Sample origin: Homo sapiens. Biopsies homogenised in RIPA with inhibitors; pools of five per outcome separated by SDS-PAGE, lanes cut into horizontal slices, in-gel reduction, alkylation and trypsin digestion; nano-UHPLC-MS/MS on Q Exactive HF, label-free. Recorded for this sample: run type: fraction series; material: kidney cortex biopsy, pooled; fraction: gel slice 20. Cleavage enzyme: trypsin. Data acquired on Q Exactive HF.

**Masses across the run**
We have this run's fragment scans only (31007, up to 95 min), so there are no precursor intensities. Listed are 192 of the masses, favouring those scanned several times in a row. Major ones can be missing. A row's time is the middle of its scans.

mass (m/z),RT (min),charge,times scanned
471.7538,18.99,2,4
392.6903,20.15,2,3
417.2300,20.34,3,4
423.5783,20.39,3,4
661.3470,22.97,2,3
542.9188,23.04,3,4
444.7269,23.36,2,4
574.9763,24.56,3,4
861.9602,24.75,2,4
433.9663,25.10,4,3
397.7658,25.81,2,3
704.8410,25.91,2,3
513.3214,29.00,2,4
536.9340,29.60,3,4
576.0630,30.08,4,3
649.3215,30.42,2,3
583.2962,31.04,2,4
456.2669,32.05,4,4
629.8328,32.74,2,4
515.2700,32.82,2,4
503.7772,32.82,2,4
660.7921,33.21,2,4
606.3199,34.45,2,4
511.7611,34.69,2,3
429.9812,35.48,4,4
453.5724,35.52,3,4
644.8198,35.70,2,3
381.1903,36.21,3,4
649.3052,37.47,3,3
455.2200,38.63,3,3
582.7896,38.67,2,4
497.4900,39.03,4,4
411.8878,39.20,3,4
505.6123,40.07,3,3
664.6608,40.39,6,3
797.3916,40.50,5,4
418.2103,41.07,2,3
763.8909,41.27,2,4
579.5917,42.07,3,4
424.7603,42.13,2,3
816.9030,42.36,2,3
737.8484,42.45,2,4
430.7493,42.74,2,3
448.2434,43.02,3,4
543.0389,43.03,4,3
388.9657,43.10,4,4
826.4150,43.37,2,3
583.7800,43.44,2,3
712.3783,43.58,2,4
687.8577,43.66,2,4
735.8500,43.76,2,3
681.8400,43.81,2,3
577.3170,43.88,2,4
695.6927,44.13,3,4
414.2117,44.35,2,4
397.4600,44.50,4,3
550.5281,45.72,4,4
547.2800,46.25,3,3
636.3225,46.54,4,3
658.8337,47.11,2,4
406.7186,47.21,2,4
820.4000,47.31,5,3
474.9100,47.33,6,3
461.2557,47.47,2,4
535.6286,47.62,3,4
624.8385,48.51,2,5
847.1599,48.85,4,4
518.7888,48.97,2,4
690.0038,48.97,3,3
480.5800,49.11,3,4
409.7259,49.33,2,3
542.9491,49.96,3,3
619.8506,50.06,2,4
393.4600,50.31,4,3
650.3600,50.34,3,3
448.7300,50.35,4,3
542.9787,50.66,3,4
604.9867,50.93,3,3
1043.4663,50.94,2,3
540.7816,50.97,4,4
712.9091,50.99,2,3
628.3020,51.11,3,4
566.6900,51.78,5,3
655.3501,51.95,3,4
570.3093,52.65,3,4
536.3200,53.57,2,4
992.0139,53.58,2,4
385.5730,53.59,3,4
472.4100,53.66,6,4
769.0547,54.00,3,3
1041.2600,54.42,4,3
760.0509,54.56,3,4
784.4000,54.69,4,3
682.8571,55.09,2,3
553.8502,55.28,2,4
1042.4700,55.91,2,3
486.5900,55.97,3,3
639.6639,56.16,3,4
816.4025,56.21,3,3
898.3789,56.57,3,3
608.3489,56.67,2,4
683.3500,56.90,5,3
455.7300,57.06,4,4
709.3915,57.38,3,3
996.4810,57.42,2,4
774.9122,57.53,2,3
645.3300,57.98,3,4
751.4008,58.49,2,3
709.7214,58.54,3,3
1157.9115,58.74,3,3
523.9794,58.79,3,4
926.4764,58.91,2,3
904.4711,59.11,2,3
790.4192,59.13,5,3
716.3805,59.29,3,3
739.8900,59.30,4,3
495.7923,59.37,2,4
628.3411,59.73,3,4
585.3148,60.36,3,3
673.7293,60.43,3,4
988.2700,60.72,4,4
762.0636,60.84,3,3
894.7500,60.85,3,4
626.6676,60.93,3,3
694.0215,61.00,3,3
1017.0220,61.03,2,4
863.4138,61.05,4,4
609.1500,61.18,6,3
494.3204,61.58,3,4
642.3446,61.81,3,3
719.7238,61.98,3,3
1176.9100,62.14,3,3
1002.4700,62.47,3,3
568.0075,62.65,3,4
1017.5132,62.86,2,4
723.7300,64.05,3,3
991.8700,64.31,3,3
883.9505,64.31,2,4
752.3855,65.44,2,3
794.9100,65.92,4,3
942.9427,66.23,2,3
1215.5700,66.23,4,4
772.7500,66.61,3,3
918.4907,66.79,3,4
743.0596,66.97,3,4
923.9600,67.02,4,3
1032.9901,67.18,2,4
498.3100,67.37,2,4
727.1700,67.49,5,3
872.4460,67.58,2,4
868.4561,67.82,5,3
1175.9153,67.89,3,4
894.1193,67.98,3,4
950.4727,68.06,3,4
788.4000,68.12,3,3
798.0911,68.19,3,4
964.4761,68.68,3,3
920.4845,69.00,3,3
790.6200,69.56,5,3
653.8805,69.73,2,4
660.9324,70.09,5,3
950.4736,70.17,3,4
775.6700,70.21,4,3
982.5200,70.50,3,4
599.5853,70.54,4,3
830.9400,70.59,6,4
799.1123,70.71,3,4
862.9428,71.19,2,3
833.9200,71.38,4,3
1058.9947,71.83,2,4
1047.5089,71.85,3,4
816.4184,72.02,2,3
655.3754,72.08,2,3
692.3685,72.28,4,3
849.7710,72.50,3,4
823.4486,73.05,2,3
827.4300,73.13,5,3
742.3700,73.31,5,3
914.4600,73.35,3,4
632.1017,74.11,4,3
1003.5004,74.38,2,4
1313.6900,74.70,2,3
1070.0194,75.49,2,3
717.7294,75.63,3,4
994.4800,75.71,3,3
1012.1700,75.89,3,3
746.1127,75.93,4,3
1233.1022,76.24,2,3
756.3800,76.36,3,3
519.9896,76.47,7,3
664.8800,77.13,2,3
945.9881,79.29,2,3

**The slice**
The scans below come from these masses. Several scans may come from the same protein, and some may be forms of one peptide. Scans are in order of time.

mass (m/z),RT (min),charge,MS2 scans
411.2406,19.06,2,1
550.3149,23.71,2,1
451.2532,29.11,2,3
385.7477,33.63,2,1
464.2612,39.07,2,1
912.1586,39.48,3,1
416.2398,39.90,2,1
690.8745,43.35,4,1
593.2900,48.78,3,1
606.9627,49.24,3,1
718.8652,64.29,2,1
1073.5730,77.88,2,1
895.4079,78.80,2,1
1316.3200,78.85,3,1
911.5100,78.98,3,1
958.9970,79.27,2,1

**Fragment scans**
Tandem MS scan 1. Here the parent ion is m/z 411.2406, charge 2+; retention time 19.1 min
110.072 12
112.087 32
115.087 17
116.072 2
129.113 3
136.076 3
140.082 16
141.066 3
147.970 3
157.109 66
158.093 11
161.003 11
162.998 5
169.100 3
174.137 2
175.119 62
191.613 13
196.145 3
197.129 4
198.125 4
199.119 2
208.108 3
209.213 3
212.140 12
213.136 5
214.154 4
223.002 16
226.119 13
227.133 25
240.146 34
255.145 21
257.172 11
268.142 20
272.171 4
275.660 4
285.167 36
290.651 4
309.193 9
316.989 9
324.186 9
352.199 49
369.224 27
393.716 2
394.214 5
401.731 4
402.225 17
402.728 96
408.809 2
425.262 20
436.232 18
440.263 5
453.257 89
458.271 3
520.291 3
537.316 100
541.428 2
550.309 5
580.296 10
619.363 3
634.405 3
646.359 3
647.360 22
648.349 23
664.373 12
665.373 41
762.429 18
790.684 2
What it could be:
  RQPAPPR (99%)
From: Large ribosomal subunit protein eL21 (RPL21, P46778)
Identified fragments: 537.32: y5+, 402.73: precursor-NH3++, 453.26: b4+, 157.11: y1-H2O+, 175.12: y1+, 352.20: y3-NH3+, 665.37: y6+, 285.17: b2+, 112.09: Imm-R-NH3, 369.22: y3+, 227.13: b4++, 648.35: y6-NH3+, 647.36: b6+, 255.15: y2-NH3+, 425.26: a4+, 268.14: b2-NH3+, 436.23: b4-NH3+, 226.12: int. QP, 158.09: y1-NH3+, 257.17: a2+, 324.19: b6++, 440.26: y4+, 550.31: b5+, 275.66: b5++, 272.17: y2+, 198.13: int. QP-CO, 520.29: y5-NH3+, 129.11: a1+

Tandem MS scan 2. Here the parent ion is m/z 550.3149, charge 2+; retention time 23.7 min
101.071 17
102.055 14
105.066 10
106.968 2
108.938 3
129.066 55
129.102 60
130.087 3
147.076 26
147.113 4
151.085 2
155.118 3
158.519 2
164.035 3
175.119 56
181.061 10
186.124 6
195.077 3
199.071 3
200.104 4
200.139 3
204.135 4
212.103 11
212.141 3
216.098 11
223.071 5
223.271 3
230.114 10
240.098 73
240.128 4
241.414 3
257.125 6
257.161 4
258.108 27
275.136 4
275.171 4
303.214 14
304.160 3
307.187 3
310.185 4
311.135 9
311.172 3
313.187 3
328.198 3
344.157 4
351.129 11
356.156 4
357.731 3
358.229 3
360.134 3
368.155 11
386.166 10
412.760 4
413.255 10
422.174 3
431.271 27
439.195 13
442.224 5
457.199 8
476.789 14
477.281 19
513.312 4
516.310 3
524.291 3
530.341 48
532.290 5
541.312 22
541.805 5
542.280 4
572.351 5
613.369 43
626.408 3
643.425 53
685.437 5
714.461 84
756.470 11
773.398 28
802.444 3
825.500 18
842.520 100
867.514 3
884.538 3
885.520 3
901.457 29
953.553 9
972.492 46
What it could be:
  [+42.0106]-SQQALVQKR (90%)
From: ATP synthase peripheral stalk subunit b, mitochondrial (ATP5PB, P24539)
Identified fragments: 842.52: y7+, 714.46: y6+, 240.10: b2-H2O+, 175.12: y1+, 643.43: y5+, 530.34: y4+, 258.11: b2+, 431.27: y3+, 541.31: precursor-H2O++, 477.28: y8-NH3++, 825.50: y7-NH3+, 101.07: Imm-Q, 303.21: y2+, 102.06: a1+, 439.20: b4-H2O+, 368.16: b3-H2O+, 413.26: y7-NH3++, 386.17: b3+, 230.11: a2+, 953.55: y8-NH3+, 457.20: b4+, 257.13: int. QQ, 541.81: precursor-NH3++, 513.31: y4-NH3+, 257.16: y4-NH3++, 200.10: int. QA, 357.73: y6++, 313.19: int. QAL

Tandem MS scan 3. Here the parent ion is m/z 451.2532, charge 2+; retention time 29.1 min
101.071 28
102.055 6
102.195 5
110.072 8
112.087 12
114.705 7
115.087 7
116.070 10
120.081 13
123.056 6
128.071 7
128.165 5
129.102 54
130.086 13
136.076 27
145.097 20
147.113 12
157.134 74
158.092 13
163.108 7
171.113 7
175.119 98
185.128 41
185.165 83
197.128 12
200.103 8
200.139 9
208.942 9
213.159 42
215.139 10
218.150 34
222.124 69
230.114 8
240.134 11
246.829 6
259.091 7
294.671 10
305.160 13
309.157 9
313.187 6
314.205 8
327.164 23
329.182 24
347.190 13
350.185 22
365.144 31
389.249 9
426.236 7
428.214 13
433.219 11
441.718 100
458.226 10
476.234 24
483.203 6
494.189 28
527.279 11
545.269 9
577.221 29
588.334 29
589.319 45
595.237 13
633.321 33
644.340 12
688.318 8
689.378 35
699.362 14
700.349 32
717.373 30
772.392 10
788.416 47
What it could be:
  LAQLEEAK (99%)
From: ATP synthase peripheral stalk subunit b, mitochondrial (ATP5PB, P24539)
Identified fragments: 157.13: a2+, 129.10: y1-H2O+, 788.42: y7+, 589.32: y5+, 185.13: b2+, 218.15: y2+, 700.35: y6-NH3+, 717.37: y6+, 101.07: Imm-Q, 476.23: y4+, 329.18: y3-H2O+, 350.19: y6-H2O++, 699.36: y6-H2O+, 347.19: y3+, 130.09: y1-NH3+, 147.11: y1+, 458.23: y4-H2O+, 200.14: y2-H2O+, 102.06: Imm-E, 313.19: b3+

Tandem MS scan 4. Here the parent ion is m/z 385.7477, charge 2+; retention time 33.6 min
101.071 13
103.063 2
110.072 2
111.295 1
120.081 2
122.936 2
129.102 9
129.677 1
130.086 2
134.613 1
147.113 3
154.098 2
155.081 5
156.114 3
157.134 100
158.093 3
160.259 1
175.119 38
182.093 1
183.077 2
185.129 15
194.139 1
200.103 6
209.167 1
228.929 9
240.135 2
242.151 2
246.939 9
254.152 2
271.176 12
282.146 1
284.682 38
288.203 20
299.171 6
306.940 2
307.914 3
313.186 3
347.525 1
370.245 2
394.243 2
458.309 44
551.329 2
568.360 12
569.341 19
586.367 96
What it could be:
  AIQAVLR (85%)
From: Peroxisomal acyl-coenzyme A oxidase 1 (ACOX1, Q15067)
Identified fragments: 157.13: a2+, 586.37: y5+, 458.31: y4+, 175.12: y1+, 288.20: y2+, 569.34: y5-NH3+, 185.13: b2+, 101.07: Imm-Q, 271.18: y2-NH3+, 299.17: int. QAV, 200.10: int. QA, 158.09: y1-NH3+, 313.19: b3+, 370.25: y3-NH3+, 242.15: int. IQ

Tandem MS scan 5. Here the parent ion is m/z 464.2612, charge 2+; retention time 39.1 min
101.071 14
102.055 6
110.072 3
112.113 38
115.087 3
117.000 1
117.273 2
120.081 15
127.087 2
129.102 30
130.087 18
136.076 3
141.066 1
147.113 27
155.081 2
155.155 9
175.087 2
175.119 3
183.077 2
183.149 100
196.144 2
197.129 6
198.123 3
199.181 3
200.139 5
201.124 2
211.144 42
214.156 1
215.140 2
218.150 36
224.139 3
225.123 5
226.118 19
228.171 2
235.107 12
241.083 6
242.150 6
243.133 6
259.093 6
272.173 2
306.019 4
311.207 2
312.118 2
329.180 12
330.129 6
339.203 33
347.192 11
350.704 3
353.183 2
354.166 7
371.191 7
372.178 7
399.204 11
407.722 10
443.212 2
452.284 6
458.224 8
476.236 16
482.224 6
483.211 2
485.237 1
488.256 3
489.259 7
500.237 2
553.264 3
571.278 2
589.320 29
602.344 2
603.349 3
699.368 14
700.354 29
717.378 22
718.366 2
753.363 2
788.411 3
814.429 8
Compared with scan 3, this peptide measures about 26.02 Da heavier. Recurring here: scan 3's y1+, y2+, y3+, y4+, y5+, y6+ and y7+. Shifted by that mass: scan 3's b2+ to 211.14, b3+ to 339.20.
What it could be:
  [+26.0157]-LAQLEEAK (85%)
From: ATP synthase peripheral stalk subunit b, mitochondrial (ATP5PB, P24539)
Identified fragments: 183.15: a2+, 211.14: b2+, 112.11: a1+, 218.15: y2+, 339.20: b3+, 129.10: y1-H2O+, 700.35: y6-NH3+, 589.32: y5+, 147.11: y1+, 717.38: y6+, 130.09: y1-NH3+, 476.24: y4+, 699.37: y6-H2O+, 101.07: Imm-Q, 329.18: y3-H2O+, 347.19: y3+, 458.22: y4-H2O+, 354.17: int. LEE-H2O, 371.19: int. QLE, 372.18: int. LEE, 259.09: int. EE, 241.08: int. EE-H2O, 243.13: int. LE, 102.06: Imm-E, 452.28: b4+, 330.13: int. EEA, 242.15: int. QL, 200.14: y2-H2O+, 225.12: int. LE-H2O, 788.41: y7+, 353.18: int. QLE-H2O, 201.12: y2-NH3+, 215.14: int. LE-CO, 500.24: int. QLEE, 312.12: int. EEA-H2O, 443.21: int. LEEA, 311.21: a3+, 214.16: int. QL-CO

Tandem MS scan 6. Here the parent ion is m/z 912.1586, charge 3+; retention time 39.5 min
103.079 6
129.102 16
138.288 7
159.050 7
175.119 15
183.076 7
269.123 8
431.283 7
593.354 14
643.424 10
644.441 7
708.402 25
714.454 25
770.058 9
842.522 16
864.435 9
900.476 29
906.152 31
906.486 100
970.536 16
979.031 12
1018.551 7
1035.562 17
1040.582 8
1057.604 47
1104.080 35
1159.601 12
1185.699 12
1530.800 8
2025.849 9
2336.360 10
Compared with scan 2, the neutral mass is about 1634.84 Da heavier. Recurring here: scan 2's y1+, y5+, y6+ and y7+.
What it could be:
  QASIQHIQNAIDTEKSQQALVQKR (99%)
From: ATP synthase peripheral stalk subunit b, mitochondrial (ATP5PB, P24539)
Identified fragments: 906.49: b8+, 1057.60: y9+, 1104.08: y19++, 906.15: precursor-H2O+++, 708.40: y12++, 714.45: y6+, 1035.56: y18++, 842.52: y7+, 175.12: y1+, 593.35: y10++, 1185.70: y10+, 979.03: y17++, 1159.60: y20-NH3++, 643.42: y5+, 1530.80: y13+, 269.12: b3-H2O+, 1040.58: y9-NH3+, 183.08: b2-NH3+

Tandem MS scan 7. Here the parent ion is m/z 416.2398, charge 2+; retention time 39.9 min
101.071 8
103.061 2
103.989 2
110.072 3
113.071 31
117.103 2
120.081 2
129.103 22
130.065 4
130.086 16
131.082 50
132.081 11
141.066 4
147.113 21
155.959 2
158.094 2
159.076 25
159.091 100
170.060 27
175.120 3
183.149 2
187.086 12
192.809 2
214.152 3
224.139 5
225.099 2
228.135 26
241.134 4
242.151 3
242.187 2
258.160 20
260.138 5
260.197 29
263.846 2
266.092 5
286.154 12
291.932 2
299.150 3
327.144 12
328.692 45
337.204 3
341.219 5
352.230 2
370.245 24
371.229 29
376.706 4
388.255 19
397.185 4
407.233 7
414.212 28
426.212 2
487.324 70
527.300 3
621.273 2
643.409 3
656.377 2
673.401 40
What it could be:
  GTWVQLK (90%)
From: Large ribosomal subunit protein eL21 (RPL21, P46778)
Identified fragments: 159.09: Imm-W, 487.32: y4+, 131.08: a2+, 328.69: y5-NH3++, 673.40: y5+, 260.20: y2+, 371.23: y3-NH3+, 414.21: int. WVQ, 228.14: int. VQ, 159.08: b2+, 370.25: y3-H2O+, 129.10: y1-H2O+, 147.11: y1+, 258.16: int. WV-CO, 388.26: y3+, 130.09: y1-NH3+, 286.15: int. WV, 327.14: b3-H2O+, 101.07: Imm-Q, 407.23: precursor-H2O++, 341.22: int. VQL, 141.07: b2-H2O+, 527.30: int. WVQL, 242.15: int. QL, 337.20: y5++, 426.21: b4-H2O+, 656.38: y5-NH3+, 242.19: y2-H2O+

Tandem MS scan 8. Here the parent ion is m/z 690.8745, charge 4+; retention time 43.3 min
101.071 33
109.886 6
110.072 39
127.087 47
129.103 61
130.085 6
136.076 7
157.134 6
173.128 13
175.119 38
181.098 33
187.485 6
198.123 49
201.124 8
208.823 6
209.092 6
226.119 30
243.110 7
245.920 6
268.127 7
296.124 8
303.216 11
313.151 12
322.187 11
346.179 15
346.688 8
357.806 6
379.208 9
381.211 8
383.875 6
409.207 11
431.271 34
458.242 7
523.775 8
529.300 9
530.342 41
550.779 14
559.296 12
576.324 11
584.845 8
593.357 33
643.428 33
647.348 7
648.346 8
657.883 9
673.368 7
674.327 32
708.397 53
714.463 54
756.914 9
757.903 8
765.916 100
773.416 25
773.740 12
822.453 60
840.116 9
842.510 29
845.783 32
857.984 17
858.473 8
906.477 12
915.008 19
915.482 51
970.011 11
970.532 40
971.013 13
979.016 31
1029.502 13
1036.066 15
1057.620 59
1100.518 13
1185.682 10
What it could be:
  [+26.0157]-QASIQHIQNAIDTEKSQQALVQKR (50%)
From: ATP synthase peripheral stalk subunit b, mitochondrial (ATP5PB, P24539), if the peptide is right
Identified fragments: 765.92: y13++, 822.45: y14++, 1057.62: y9+, 714.46: y6+, 708.40: y12++, 915.48: b8-NH3+, 198.12: a2+, 127.09: a1+, 530.34: y4+, 970.53: y17-NH3++, 110.07: Imm-H, 175.12: y1+, 431.27: y3+, 643.43: y5+, 593.36: y10++, 101.07: Imm-Q, 845.78: y22+++, 674.33: b6-NH3+, 979.02: y17++, 226.12: b2+, 842.51: y7+, 915.01: y16++, 857.98: y15++, 346.18: b6++, 550.78: b10-NH3++, 1029.50: b9-NH3+, 173.13: int. SI-CO, 906.48: y16-NH3++, 559.30: b10++, 313.15: b3+, 409.21: b4-NH3+, 970.01: y17-H2O++, 303.22: y2+, 529.30: y9++, 756.91: y13-H2O++, 657.88: y11++, 379.21: int. IQH, 523.78: b9++, 201.12: int. SI, 296.12: b3-NH3+, 584.85: y10-NH3++, 243.11: int. QN, 458.24: b8-NH3++, 209.09: b2-NH3+

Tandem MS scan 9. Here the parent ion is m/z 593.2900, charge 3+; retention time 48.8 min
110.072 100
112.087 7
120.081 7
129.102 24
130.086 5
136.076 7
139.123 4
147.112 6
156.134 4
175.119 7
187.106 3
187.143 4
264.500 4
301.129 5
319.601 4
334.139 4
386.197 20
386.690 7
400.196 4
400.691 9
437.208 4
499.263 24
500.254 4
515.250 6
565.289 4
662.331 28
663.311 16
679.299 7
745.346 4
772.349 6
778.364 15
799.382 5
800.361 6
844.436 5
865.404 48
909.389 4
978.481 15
What it could be:
  NRLDYHISVQNMMR as its M+1 isotope (90%)
From: ATP synthase peripheral stalk subunit b, mitochondrial (ATP5PB, P24539)
Identified fragments: 110.07: Imm-H, 865.40: y7+, 662.33: b5+, 499.26: b4+, 978.48: y8+, 778.36: y6+, 175.12: y1+, 112.09: Imm-R-NH3, 679.30: y5+, 136.08: Imm-Y, 799.38: b6+, 301.13: int. YH, 500.25: b8++, 745.35: y12-NH3++, 400.20: b6++, 437.21: y3+, 187.11: int. SV

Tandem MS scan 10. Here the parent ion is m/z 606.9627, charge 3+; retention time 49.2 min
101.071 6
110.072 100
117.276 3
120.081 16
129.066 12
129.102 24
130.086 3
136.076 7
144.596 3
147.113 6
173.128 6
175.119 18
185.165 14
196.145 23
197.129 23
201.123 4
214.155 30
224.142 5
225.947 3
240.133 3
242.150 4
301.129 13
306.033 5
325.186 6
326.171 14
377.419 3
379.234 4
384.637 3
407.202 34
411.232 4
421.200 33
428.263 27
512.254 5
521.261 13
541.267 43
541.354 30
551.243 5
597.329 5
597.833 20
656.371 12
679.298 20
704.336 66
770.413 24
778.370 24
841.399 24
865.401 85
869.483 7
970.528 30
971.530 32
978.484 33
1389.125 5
What it could be:
  [+42.0106]-NRLDYHISVQNMMR (80%)
From: ATP synthase peripheral stalk subunit b, mitochondrial (ATP5PB, P24539), if the peptide is right
Identified fragments: 110.07: Imm-H, 865.40: y7+, 704.34: b5+, 541.27: b4+, 421.20: b6++, 978.48: y8+, 841.40: b6+, 778.37: y6+, 679.30: y5+, 175.12: y1+, 301.13: int. YH, 521.26: b8++, 129.07: a1+, 136.08: Imm-Y, 173.13: int. IS-CO, 101.07: Imm-Q, 512.25: b8-H2O++, 551.24: y4+, 201.12: int. IS

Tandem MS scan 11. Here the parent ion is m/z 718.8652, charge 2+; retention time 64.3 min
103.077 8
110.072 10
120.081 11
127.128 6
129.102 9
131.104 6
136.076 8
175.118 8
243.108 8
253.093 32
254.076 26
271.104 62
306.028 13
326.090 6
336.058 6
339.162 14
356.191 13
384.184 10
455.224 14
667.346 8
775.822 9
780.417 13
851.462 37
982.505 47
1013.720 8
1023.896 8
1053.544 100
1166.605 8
What it could be:
  [+42.0106]-NNIAMALEVTYR (80%)
From: ATP synthase peripheral stalk subunit b, mitochondrial (ATP5PB, P24539), if the peptide is right
Identified fragments: 1053.54: y9+, 271.10: b2+, 982.51: y8+, 851.46: y7+, 253.09: b2-H2O+, 254.08: b2-NH3+, 455.22: b4+, 780.42: y6+, 356.19: a3+, 384.18: b3+, 1166.61: y10+, 667.35: y5+, 136.08: Imm-Y, 175.12: y1+, 243.11: a2+

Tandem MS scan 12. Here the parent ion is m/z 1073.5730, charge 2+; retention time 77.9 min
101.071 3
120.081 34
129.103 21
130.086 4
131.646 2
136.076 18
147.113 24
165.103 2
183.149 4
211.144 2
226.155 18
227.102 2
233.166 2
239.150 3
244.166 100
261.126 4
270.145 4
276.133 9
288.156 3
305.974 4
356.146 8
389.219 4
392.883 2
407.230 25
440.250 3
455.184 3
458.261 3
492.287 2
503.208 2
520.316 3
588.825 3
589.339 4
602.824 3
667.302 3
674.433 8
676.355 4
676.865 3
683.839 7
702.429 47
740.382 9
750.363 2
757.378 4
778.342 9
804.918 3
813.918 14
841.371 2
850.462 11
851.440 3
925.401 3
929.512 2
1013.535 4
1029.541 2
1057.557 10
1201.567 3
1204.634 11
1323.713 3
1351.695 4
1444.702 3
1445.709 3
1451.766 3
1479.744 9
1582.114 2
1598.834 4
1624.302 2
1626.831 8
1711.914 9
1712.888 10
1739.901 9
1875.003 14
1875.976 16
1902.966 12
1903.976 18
What it could be:
  VRYGLIPEEFFQFLYPK (99%)
From: ATP synthase peripheral stalk subunit b, mitochondrial (ATP5PB, P24539)
Identified fragments: 244.17: y2+, 702.43: b6+, 120.08: Imm-F, 407.23: y3+, 147.11: y1+, 129.10: y1-H2O+, 1903.98: b15+ isotope, 226.16: y2-H2O+, 136.08: Imm-Y, 813.92: b13++, 1902.97: b15+, 1204.63: b10+, 1057.56: b9+, 1479.74: b12+, 740.38: b12++, 778.34: int. PEEFFQ, 1739.90: b14+, 1711.91: a14+, 276.13: int. FQ, 674.43: a6+, 1626.83: b13+, 356.15: int. PEE, 1351.70: b11+, 589.34: b5+, 389.22: y3-H2O+, 130.09: y1-NH3+, 1598.83: a13+, 676.36: b11++, 183.15: int. IP-CO, 520.32: y4+, 101.07: Imm-Q, 239.15: b2-NH3+, 1451.77: a12+, 602.82: b10++, 1445.71: y11+ isotope, 1444.70: y11+, 1323.71: a11+, 804.92: b13-H2O++, 211.14: int. IP, 227.10: int. PE

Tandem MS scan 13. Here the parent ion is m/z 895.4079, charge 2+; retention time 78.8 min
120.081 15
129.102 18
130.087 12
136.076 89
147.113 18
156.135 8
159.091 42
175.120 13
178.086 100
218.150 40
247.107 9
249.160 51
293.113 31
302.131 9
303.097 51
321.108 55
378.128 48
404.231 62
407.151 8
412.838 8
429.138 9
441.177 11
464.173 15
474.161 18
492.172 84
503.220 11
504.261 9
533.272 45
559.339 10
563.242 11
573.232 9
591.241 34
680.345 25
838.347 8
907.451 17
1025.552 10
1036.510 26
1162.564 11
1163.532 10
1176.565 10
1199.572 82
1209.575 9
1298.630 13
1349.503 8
What it could be:
  [+42.0106]-YDGNVYENLFEWAK (85%)
From: Peroxisomal acyl-coenzyme A oxidase 1 (ACOX1, Q15067)
Identified fragments: 178.09: a1+, 136.08: Imm-Y, 492.17: b4+, 1199.57: y9+, 404.23: y3+, 321.11: b2+, 303.10: b2-H2O+, 378.13: b3+, 533.27: y4+, 159.09: Imm-W, 218.15: y2+, 591.24: b5+, 293.11: a2+, 1036.51: y8+, 680.35: y5+, 147.11: y1+, 129.10: y1-H2O+, 474.16: b4-H2O+, 120.08: Imm-F, 1298.63: y10+, 130.09: y1-NH3+, 563.24: a5+, 573.23: b5-H2O+

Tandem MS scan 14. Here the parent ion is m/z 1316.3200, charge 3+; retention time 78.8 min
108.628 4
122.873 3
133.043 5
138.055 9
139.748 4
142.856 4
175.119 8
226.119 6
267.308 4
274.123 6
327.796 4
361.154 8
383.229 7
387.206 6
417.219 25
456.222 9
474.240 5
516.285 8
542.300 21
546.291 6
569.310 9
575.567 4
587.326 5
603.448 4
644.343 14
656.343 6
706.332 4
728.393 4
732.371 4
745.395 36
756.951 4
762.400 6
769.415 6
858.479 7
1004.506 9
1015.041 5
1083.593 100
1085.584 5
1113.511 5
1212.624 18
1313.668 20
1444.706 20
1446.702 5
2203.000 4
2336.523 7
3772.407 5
What it could be:
  SLC[+57.0215]LLYSLYGISQNAGDFLQGSIMTEPQITQVNQR as its M+2 isotope (40%)
  SLC[+57.0215]LLYSLYGISQN[+0.9840]AGDFLQGSIMTEPQITQVNQR as its M+1 isotope (30%)
  SLC[+57.0215]LLYSLYGISQNAGDFLQ[+0.9840]GSIMTEPQITQVNQR as its M+1 isotope (10%)
  SLC[+57.0215]LLYSLYGISQ[+0.9840]NAGDFLQGSIMTEPQITQVNQR as its M+1 isotope (10%)
From: Peroxisomal acyl-coenzyme A oxidase 1 (ACOX1, Q15067)
Identified fragments for the first candidate: 1083.59: y9+, 745.40: y6+, 417.22: y3+, 542.30: y9++, 1444.71: y12+, 1313.67: y11+, 1212.62: y10+, 644.34: y5+, 569.31: b5-H2O+, 456.22: b4-H2O+, 361.15: b3+, 516.29: y4+, 175.12: y1+, 858.48: y7+, 274.12: int. LC[+57.0215], 226.12: int. PQ, 387.21: int. LC[+57.0215]L, 474.24: b4+, 587.33: b5+, 133.04: Imm-C(cam), 732.37: b6-H2O+

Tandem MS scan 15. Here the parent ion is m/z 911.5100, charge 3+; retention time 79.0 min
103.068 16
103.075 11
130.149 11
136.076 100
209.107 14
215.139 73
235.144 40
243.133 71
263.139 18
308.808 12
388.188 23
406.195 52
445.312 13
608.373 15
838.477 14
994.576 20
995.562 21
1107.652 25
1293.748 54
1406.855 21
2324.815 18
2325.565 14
What it could be:
  EIYVISAETFTALSVLGVMVYGIKK as its M+1 isotope (90%)
From: ATP synthase peripheral stalk subunit b, mitochondrial (ATP5PB, P24539)
Identified fragments: 136.08: Imm-Y, 215.14: a2+, 243.13: b2+, 1293.75: y12+, 406.20: b3+, 235.14: int. YV-CO, 1107.65: y10+, 388.19: b3-H2O+, 1406.86: y13+, 994.58: y9+, 263.14: int. YV, 608.37: y5+, 838.48: y7+, 445.31: y4+

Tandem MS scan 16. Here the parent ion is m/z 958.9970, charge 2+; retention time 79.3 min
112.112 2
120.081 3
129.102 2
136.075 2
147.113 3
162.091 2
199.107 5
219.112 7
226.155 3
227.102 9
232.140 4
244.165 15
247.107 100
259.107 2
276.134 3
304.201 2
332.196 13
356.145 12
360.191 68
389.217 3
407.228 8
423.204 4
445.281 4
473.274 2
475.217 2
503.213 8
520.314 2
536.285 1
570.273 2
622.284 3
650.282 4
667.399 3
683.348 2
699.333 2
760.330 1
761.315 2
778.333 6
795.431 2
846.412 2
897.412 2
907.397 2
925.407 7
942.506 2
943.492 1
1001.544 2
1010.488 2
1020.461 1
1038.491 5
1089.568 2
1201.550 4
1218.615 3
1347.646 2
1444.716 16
Relative to scan 12, this peptide measures about 229.15 Da lighter. Shared peaks include that scan's y1+, y2+, y3+, y4+ and y11+. Shifted by that mass: that scan's b5+ to 360.19 (b3+ here), b6+ to 473.27 (b4+ here).
What it could be:
  [+26.0157]-YGLIPEEFFQFLYPK (85%)
From: ATP synthase peripheral stalk subunit b, mitochondrial (ATP5PB, P24539)
Identified fragments: 247.11: b2+, 360.19: b3+, 1444.72: y11+, 244.17: y2+, 332.20: a3+, 356.15: int. PEE, 227.10: int. PE, 503.21: int. PEEF, 407.23: y3+, 219.11: a2+, 778.33: int. PEEFFQ, 199.11: int. PE-CO, 423.20: int. FFQ, 650.28: int. PEEFF, 445.28: a4+, 147.11: y1+, 226.16: y2-H2O+, 276.13: int. FQ, 1218.62: y9+, 120.08: Imm-F, 389.22: y3-H2O+, 942.51: y7+, 473.27: b4+, 129.10: y1-H2O+, 1089.57: y8+, 520.31: y4+, 570.27: int. FFQF, 162.09: a1+, 136.08: Imm-Y, 1347.65: y10+, 795.43: y6+, 536.29: int. FQFL

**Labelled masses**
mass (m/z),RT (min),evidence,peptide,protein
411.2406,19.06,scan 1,RQPAPPR,RPL21
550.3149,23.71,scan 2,[+42.0106]-SQQALVQKR,ATP5PB
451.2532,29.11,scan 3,LAQLEEAK,ATP5PB
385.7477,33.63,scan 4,AIQAVLR,ACOX1
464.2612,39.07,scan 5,[+26.0157]-LAQLEEAK,ATP5PB
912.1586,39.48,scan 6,QASIQHIQNAIDTEKSQQALVQKR,ATP5PB
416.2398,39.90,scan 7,GTWVQLK,RPL21
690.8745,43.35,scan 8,[+26.0157]-QASIQHIQNAIDTEKSQQALVQKR (only a guess),"ATP5PB, if the peptide is right"
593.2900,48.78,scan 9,NRLDYHISVQNMMR as its M+1 isotope,ATP5PB
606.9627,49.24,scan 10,[+42.0106]-NRLDYHISVQNMMR (uncertain),"ATP5PB, if the peptide is right"
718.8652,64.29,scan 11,[+42.0106]-NNIAMALEVTYR (uncertain),"ATP5PB, if the peptide is right"
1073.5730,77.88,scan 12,VRYGLIPEEFFQFLYPK,ATP5PB
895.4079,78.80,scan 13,[+42.0106]-YDGNVYENLFEWAK,ACOX1
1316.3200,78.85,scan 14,SLC[+57.0215]LLYSLYGISQNAGDFLQGSIMTEPQITQVNQR as its M+2 isotope (uncertain),ACOX1
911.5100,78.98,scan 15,EIYVISAETFTALSVLGVMVYGIKK as its M+1 isotope,ATP5PB
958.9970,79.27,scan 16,[+26.0157]-YGLIPEEFFQFLYPK,ATP5PB

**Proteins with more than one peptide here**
- Scans 1 and 7: 2 peptides of Large ribosomal subunit protein eL21 (RPL21, P46778). These scans cover residues 123-136 of its 160 residues.
- Scans 2, 3, 5, 6, 9, 12, 15 and 16: 7 peptides of ATP synthase peripheral stalk subunit b, mitochondrial (ATP5PB, P24539). These scans cover residues 54-70, 91-115, 132-163 and 195-208 of its 256 residues. Scans 8, 10 and 11 may belong here too.
- Scans 4, 13 and 14: 3 peptides of Peroxisomal acyl-coenzyme A oxidase 1 (ACOX1, Q15067). These scans cover residues 550-591 and 624-637 of its 660 residues.